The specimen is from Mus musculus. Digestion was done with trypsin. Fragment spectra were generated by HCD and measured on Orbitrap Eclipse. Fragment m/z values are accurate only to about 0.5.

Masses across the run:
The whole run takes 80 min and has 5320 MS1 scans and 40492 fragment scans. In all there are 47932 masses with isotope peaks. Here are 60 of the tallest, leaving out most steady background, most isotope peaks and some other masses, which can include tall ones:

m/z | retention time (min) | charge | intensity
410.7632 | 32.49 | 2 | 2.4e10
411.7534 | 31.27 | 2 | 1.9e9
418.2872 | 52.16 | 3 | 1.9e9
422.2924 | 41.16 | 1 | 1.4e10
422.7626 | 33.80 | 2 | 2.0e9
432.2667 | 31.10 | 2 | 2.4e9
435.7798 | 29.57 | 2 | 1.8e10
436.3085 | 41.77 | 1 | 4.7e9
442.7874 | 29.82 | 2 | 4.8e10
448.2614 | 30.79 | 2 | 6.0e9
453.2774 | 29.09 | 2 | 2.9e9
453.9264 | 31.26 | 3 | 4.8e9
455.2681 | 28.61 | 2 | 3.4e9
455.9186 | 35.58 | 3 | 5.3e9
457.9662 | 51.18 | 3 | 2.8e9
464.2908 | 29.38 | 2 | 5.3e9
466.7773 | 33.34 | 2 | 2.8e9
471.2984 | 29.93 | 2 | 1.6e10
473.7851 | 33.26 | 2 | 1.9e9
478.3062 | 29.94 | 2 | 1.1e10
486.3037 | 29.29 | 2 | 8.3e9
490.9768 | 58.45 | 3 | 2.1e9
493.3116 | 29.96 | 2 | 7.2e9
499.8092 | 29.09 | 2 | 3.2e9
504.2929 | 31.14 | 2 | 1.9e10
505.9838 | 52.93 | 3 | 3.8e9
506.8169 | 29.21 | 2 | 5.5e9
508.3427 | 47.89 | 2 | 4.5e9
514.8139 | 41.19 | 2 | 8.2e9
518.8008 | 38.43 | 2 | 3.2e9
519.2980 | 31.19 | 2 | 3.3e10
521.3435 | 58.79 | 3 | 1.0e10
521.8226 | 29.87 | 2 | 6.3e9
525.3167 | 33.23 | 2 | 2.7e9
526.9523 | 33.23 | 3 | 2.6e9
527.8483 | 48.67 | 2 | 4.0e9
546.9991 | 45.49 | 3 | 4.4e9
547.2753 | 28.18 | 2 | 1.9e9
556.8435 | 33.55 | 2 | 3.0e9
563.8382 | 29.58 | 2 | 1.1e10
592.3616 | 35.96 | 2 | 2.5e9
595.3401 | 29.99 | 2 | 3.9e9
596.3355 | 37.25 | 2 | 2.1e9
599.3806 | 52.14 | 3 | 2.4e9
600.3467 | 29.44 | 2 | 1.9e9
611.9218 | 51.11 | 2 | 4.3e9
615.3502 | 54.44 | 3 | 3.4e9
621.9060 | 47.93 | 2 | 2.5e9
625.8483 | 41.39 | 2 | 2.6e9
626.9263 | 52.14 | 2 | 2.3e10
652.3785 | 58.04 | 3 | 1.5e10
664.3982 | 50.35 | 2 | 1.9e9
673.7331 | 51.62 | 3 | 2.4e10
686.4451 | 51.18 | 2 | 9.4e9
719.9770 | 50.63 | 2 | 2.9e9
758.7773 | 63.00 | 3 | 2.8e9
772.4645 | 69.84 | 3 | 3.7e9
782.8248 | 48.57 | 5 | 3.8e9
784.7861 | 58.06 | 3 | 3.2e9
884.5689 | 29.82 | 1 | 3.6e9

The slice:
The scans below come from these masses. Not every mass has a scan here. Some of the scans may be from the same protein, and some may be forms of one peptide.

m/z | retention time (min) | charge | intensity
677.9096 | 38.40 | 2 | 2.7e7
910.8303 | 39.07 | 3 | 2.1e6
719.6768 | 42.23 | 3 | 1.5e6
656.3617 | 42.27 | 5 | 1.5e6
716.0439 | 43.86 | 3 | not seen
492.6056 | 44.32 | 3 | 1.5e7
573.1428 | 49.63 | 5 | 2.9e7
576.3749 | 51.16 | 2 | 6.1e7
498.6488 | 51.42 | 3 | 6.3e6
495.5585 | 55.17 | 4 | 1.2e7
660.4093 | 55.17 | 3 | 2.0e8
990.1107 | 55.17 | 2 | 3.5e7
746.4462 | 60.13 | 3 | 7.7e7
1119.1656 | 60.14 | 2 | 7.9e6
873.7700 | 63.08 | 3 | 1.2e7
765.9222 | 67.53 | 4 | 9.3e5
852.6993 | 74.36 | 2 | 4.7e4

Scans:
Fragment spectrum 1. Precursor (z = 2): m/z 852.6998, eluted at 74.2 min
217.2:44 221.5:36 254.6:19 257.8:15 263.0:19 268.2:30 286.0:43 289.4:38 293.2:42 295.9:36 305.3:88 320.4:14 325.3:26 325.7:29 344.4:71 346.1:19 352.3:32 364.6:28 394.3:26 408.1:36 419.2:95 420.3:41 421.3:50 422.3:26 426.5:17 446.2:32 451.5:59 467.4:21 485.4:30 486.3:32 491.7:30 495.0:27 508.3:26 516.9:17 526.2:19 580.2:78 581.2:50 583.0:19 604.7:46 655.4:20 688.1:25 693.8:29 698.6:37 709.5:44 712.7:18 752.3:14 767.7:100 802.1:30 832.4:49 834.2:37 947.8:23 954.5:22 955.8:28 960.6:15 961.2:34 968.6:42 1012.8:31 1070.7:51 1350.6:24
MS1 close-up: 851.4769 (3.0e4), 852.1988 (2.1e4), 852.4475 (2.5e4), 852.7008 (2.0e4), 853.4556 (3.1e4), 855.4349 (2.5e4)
Ions assigned: no ion series assigned
Top hit: no confident match

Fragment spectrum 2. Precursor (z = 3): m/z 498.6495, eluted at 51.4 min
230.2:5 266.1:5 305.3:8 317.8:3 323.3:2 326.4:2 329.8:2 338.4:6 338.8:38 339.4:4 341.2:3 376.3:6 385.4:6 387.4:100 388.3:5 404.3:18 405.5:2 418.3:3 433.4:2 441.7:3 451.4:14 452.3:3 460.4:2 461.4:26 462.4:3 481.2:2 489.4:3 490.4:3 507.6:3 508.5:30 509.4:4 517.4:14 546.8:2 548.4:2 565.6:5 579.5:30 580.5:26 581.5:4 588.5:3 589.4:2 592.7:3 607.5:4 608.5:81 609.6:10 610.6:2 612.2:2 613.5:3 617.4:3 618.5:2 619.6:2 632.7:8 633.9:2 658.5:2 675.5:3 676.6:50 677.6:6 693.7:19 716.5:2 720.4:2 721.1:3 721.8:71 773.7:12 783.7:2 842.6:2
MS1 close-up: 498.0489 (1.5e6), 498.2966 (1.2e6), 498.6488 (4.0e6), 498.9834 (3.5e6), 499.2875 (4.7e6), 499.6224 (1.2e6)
Ions assigned:
451.4  y(1)
508.5  y(2)
579.5  y(3)
676.6  y(4)
338.8  y(4)++
773.7  y(5)
387.4  y(5)++
517.4  y(7)++
404.3  b(1)
461.4  b(2)
608.5  b(3)
721.8  b(4)
405.5  b(1) iso1
452.3  y(1) iso1
462.4  b(2) iso1
509.4  y(2) iso1
609.6  b(3) iso1
677.6  y(4) iso1
Top hit: [TMTpro]-VGFLPPAGK[TMTpro]
Reliability: confident, 99%
Source protein: Acylamino-acid-releasing enzyme (Apeh, Q8R146)

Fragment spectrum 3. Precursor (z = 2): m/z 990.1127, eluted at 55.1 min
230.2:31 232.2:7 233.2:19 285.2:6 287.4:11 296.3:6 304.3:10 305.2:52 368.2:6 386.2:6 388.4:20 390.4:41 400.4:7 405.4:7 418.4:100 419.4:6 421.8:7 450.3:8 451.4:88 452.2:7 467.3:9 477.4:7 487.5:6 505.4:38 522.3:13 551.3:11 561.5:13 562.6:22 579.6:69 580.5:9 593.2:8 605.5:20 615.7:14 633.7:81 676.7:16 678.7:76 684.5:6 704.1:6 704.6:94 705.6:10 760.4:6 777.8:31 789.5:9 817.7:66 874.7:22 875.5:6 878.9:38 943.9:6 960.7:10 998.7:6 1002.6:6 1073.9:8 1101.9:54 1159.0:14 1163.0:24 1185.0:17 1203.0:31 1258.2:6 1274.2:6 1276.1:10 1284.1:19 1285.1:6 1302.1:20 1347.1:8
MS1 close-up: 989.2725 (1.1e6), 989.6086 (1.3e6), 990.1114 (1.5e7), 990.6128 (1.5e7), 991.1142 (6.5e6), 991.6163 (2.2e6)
Ions assigned:
451.4  y(1)
579.6  y(2)
678.7  y(3)
777.8  y(4)
878.9  y(5)
1163.0  y(8)
1276.1  y(9)
1347.1  y(10)
418.4  b(1)
505.4  b(2)
633.7  b(3)
704.6  b(4)
817.7  b(5)
874.7  b(6)
1101.9  b(8)
1203.0  b(9)
1302.1  b(10)
561.5  y(2)-H2O
562.6  y(2)-NH3
487.5  b(2)-H2O
615.7  b(3)-H2O
1185.0  b(9)-H2O
1284.1  b(10)-H2O
390.4  a(1)
477.4  a(2)
605.5  a(3)
676.7  a(4)
789.5  a(5)
960.7  a(7)
1073.9  a(8)
419.4  b(1) iso1
452.2  y(1) iso1
580.5  y(2) iso1
705.6  b(4) iso1
875.5  b(6) iso1
1285.1  b(10)-H2O iso1
Top hit: [TMTpro]-LSQALGNITVVQK[TMTpro]
Reliability: confident, 99%
Source protein: ATP-dependent (S)-NAD(P)H-hydrate dehydratase (Naxd, Q9CZ42)

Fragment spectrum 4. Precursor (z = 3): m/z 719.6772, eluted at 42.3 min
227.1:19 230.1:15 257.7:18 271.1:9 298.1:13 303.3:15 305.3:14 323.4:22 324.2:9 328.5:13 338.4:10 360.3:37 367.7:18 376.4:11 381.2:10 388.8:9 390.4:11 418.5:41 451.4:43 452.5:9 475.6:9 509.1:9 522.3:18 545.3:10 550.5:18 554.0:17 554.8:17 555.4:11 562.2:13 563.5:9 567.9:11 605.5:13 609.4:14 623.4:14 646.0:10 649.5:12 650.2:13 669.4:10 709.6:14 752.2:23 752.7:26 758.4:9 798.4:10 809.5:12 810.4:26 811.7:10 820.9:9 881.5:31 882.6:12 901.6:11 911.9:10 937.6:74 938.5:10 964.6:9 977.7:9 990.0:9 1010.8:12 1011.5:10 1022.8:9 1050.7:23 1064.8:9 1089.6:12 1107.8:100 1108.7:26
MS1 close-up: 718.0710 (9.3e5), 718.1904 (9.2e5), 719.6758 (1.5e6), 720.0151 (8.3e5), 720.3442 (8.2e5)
Ions assigned:
303.3  y(2)
360.3  y(3)
562.2  y(5)
709.6  y(6)
810.4  y(7)
881.5  y(8)
1107.8  y(10)
522.3  b(2)
623.4  b(3)
809.5  b(5)
937.6  b(6)
1050.7  b(7)
798.4  b(12)++
605.5  b(3)-H2O
545.3  y(5)-NH3 or y(10)-H2O++
882.6  y(8) iso1
938.5  b(6) iso1
1108.7  y(10) iso1
Top hit: [TMTpro]-GC[Carbamidomethyl]TEGQLPEATFSDGQR
Reliability: confident, 99%
Source protein: WD repeat-containing protein 81 (Wdr81, Q5ND34)

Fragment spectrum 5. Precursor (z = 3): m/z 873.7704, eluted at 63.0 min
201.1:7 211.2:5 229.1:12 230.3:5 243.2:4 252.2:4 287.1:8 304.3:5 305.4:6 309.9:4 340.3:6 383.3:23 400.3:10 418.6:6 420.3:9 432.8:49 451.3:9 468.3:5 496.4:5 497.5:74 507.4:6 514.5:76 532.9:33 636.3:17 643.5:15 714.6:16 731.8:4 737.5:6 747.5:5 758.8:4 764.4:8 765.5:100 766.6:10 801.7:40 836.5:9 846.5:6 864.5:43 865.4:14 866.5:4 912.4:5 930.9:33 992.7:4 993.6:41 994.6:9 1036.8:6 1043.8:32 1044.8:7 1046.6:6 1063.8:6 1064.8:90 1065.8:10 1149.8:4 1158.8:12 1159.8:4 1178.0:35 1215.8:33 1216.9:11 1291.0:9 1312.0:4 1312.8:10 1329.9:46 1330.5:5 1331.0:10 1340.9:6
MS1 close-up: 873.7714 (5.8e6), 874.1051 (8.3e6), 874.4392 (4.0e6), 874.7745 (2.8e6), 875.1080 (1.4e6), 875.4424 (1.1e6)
Ions assigned:
304.3  y(2)
514.5  y(4)
643.5  y(5)
714.6  y(6)
801.7  y(7)
930.9  y(8)
1043.8  y(9)
1215.8  y(11)
1329.9  y(12)
992.7  y(18)++
420.3  b(1)
507.4  b(2)
636.3  b(3)
765.5  b(4)
383.3  b(4)++
864.5  b(5)
993.6  b(6)
1064.8  b(7)
1178.0  b(8)
1291.0  b(9)
731.8  b(11)++
400.3  y(3)-NH3
1312.8  y(12)-NH3
747.5  b(4)-H2O
1046.6  b(7)-H2O
1036.8  a(7)
497.5  b(6)++ or y(4)-NH3
1158.8  y(10) or b(19)++
766.6  b(4) iso1
865.4  b(5) iso1
994.6  b(6) iso1
1065.8  b(7) iso1
1216.9  y(11) iso1
Top hit: [TMTpro]-DSEEVEAILNGDLESAEPLER
Reliability: confident, 99%
Source protein: Short transient receptor potential channel 3 (Trpc3, Q9QZC1)

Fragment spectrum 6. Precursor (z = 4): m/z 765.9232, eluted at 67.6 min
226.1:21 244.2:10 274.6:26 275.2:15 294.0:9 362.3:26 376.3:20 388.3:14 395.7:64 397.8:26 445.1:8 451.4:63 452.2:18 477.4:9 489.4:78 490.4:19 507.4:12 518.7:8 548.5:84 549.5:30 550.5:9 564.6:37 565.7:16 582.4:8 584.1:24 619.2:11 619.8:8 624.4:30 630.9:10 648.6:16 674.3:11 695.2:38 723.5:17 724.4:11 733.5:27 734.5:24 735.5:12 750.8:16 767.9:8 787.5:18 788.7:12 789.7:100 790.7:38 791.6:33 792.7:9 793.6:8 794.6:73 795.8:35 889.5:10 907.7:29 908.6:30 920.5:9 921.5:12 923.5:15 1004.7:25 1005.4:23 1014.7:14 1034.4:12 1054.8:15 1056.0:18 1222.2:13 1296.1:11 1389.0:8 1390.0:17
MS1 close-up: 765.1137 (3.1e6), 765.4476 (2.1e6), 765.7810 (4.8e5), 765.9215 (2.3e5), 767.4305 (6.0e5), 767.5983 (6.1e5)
Ions assigned:
451.4  y(1)
548.5  y(2)
734.5  y(4)
362.3  b(1)
477.4  b(2)
624.4  b(3)
723.5  b(4)
907.7  b(6)
1034.4  b(16)++
452.2  y(1) iso1
549.5  y(2) iso1
735.5  y(4) iso1
Top hit: [TMTpro]-GDFVALFPPLIHNDPEIFDAPK[TMTpro]
Reliability: confident, 99%
Source protein: Cytochrome P450 7B1 (Cyp7b1, Q60991)

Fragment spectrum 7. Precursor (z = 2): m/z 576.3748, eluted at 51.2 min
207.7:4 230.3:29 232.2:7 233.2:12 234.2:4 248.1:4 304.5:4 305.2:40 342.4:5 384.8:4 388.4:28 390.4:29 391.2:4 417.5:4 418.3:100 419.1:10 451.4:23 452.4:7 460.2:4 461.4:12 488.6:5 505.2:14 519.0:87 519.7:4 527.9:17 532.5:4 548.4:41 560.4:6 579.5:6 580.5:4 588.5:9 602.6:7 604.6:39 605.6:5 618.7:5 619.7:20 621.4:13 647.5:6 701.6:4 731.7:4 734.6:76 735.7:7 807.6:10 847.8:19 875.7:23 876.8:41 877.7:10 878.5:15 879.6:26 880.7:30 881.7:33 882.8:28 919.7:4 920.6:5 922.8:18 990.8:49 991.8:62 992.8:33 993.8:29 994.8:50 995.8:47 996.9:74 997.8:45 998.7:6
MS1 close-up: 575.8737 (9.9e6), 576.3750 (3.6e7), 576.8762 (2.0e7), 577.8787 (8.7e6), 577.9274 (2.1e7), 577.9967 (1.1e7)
Ions assigned: no ion series assigned
Top hit: unknown

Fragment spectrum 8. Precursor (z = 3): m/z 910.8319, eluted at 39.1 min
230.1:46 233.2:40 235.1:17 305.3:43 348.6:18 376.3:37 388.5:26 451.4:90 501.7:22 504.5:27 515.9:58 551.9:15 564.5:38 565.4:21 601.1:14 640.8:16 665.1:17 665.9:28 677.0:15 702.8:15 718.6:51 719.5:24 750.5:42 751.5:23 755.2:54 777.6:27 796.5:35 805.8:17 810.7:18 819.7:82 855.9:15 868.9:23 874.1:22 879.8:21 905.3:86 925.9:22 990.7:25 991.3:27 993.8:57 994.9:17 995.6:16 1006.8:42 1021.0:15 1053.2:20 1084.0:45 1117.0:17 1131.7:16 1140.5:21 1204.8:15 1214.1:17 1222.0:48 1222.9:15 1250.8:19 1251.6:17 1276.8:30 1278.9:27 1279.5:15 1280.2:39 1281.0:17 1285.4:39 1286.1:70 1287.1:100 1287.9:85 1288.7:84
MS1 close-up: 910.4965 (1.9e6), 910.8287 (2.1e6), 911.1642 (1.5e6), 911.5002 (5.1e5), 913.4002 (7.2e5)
Ions assigned:
451.4  y(1)
564.5  y(2)
750.5  y(4)
879.8  y(5)
993.8  y(6)
1222.0  y(8)
1006.8  y(12)++
376.3  b(1)
504.5  b(2)
718.6  b(4)
640.8  b(6)++
755.2  b(8)++
819.7  b(9)++
868.9  b(10)++
990.7  b(12)++
1084.0  b(14)++
1140.5  b(15)++
1204.8  y(8)-NH3
810.7  b(9)-H2O++
719.5  b(4) iso1
751.5  y(4) iso1
994.9  y(6) iso1
1222.9  y(8) iso1
Top hit: [TMTpro]-AQVDK[TMTpro]ENDEVNEGELK[TMTpro] at M+1
Reliability: confident, 99%
Source protein: Short transient receptor potential channel 3 (Trpc3, Q9QZC1)

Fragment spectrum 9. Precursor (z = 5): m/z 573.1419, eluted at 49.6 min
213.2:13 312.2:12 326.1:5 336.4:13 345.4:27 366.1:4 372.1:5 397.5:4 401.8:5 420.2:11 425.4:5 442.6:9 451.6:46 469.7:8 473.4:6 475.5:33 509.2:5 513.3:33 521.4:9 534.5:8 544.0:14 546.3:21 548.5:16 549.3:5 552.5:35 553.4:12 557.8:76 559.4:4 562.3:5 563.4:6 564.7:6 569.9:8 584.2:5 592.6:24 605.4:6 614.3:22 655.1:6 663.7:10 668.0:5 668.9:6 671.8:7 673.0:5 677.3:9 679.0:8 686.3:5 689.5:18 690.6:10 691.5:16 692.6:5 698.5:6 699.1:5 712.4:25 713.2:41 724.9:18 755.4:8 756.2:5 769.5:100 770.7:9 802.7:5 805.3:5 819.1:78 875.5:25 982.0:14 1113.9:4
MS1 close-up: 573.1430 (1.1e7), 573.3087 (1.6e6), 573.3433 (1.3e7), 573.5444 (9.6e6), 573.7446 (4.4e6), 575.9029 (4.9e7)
Ions assigned:
451.6  y(1)
552.5  y(2)
689.5  y(3)
345.4  y(3)++
802.7  y(4)
1113.9  y(7)
557.8  y(7)++
614.3  y(8)++
663.7  y(9)++
755.4  y(11)++
724.9  y(17)+++
420.2  b(1)
521.4  b(2)
592.6  b(3)
691.5  b(4)
677.3  b(10)++
712.4  b(11)++
475.5  b(11)+++
513.3  b(12)+++
546.3  b(13)+++
534.5  y(2)-H2O
553.4  y(2) iso1
690.6  y(3) iso1
692.6  b(4) iso1
Top hit: [TMTpro]-DTAVHGRPLTALVLPDVLHTK[TMTpro]
Reliability: confident, 99%
Source protein: Diacylglycerol kinase theta (Dgkq, Q6P5E8)

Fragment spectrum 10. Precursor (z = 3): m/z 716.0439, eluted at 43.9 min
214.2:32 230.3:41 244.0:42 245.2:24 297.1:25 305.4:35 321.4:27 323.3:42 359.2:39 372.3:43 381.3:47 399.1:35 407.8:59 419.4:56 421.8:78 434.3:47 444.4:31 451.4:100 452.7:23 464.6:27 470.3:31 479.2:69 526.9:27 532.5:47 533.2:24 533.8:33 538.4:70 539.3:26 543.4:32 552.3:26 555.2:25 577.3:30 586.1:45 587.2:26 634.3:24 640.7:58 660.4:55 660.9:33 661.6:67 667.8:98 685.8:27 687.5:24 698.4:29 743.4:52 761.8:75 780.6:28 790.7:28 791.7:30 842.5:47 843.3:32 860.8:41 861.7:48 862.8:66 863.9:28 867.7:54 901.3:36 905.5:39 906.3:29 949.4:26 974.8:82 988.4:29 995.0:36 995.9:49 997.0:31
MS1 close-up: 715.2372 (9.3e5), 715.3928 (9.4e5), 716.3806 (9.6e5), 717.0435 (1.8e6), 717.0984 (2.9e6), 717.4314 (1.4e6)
Ions assigned:
451.4  y(1)
538.4  y(2)
780.6  y(4)
867.7  y(5)
743.4  y(10)++
434.3  b(1)
661.6  b(3)
790.7  b(4)
905.5  b(5)
526.9  b(6)++
640.7  b(8)++
539.3  y(2) iso1
Top hit: [TMTpro]-EVQEDM[Oxidation]NLSLESK[TMTpro]
Reliability: confident, 99%
Source protein: Cytochrome P450 7B1 (Cyp7b1, Q60991)

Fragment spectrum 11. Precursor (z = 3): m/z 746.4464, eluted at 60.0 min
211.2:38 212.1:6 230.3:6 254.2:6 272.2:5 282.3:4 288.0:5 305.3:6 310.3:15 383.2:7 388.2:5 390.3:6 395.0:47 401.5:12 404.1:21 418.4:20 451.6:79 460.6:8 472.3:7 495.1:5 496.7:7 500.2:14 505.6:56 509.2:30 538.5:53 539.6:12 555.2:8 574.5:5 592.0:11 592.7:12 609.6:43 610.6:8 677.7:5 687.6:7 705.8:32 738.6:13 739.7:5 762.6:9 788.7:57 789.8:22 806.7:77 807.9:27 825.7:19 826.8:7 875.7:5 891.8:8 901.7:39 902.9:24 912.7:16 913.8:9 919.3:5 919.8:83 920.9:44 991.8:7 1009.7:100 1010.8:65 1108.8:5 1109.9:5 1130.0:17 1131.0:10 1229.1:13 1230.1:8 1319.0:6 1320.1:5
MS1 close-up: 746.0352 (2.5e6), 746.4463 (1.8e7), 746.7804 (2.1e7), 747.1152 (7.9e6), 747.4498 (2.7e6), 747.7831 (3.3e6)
Ions assigned:
451.6  y(1)
538.5  y(2)
609.6  y(3)
738.6  y(4)
825.7  y(5)
912.7  y(6)
1009.7  y(7)
1108.8  y(8)
555.2  y(8)++
1319.0  y(10)
418.4  b(1)
505.6  b(2)
592.7  b(3)
705.8  b(4)
806.7  b(5)
404.1  b(5)++
919.8  b(6)
509.2  b(7)++
1130.0  b(8)
1229.1  b(9)
991.8  y(7)-H2O
687.6  b(4)-H2O
788.7  b(5)-H2O
677.7  a(4)
891.8  a(6)
901.7  b(6)-H2O or y(15)-H2O++
539.6  y(2) iso1
610.6  y(3) iso1
739.7  y(4) iso1
789.8  b(5)-H2O iso1
807.9  b(5) iso1
826.8  y(5) iso1
913.8  y(6) iso1
920.9  b(6) iso1
1010.8  y(7) iso1
1131.0  b(8) iso1
1230.1  b(9) iso1
1320.1  y(10) iso1
Top hit: [TMTpro]-ISSLTLPIVPSSEASK[TMTpro]
Reliability: confident, 99%
Source protein: Gamma-aminobutyric acid receptor subunit alpha-6 (Gabra6, P16305)

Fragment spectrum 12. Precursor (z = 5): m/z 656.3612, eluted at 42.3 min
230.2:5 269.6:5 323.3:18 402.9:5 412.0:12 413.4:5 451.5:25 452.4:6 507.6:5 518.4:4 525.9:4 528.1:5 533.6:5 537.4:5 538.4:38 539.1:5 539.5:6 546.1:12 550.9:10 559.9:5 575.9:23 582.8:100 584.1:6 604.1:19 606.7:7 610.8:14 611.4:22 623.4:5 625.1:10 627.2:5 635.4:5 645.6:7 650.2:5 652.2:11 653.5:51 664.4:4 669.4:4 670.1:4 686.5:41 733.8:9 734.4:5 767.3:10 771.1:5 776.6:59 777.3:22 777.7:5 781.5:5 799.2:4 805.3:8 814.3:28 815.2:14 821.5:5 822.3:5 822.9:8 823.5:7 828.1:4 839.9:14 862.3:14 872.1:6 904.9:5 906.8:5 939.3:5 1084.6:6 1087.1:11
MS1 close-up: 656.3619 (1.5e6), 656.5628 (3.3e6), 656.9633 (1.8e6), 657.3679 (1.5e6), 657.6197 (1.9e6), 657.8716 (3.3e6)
Ions assigned:
451.5  y(1)
823.5  y(4)
686.5  y(8)++
767.3  b(4)
452.4  y(1) iso1
Top hit: [TMTpro]-VFESHSFNSILNQPTRYQQIMK[TMTpro] at M+2
Reliability: tentative, 60%
Source protein: Short transient receptor potential channel 3 (Trpc3, Q9QZC1), if the peptide is right

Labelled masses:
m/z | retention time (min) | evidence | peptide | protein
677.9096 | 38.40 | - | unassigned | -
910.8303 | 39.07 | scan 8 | [TMTpro]-AQVDK[TMTpro]ENDEVNEGELK[TMTpro] at M+1 | Trpc3
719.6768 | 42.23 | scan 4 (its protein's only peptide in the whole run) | [TMTpro]-GC[Carbamidomethyl]TEGQLPEATFSDGQR | Wdr81 (rests on one peptide)
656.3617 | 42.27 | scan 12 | [TMTpro]-VFESHSFNSILNQPTRYQQIMK[TMTpro] at M+2 (uncertain) | Trpc3, if the peptide is right
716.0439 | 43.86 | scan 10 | [TMTpro]-EVQEDM[Oxidation]NLSLESK[TMTpro] | Cyp7b1
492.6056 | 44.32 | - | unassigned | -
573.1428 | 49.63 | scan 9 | [TMTpro]-DTAVHGRPLTALVLPDVLHTK[TMTpro] | Dgkq
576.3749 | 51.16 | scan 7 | unassigned | -
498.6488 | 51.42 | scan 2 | [TMTpro]-VGFLPPAGK[TMTpro] | Apeh
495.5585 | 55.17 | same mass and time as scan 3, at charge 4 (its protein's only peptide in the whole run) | [TMTpro]-LSQALGNITVVQK[TMTpro] | Naxd (rests on one peptide)
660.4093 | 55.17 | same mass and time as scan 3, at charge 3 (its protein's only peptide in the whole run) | [TMTpro]-LSQALGNITVVQK[TMTpro] | Naxd (rests on one peptide)
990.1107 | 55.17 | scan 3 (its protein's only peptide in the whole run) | [TMTpro]-LSQALGNITVVQK[TMTpro] | Naxd (rests on one peptide)
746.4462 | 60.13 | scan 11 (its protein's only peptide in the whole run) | [TMTpro]-ISSLTLPIVPSSEASK[TMTpro] | Gabra6 (rests on one peptide)
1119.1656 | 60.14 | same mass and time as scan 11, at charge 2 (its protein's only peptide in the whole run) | [TMTpro]-ISSLTLPIVPSSEASK[TMTpro] | Gabra6 (rests on one peptide)
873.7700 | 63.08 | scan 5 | [TMTpro]-DSEEVEAILNGDLESAEPLER | Trpc3
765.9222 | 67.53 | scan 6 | [TMTpro]-GDFVALFPPLIHNDPEIFDAPK[TMTpro] | Cyp7b1
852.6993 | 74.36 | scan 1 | unassigned | -

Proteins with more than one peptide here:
- Scans 5 and 8: 2 peptides of Short transient receptor potential channel 3 (Trpc3, Q9QZC1). These scans cover residues 341-361 and 852-867 of its 910 residues. Scan 12 may belong here too.
- Scans 6 and 10: 2 peptides of Cytochrome P450 7B1 (Cyp7b1, Q60991). These scans cover residues 369-381 and 388-409 of its 507 residues.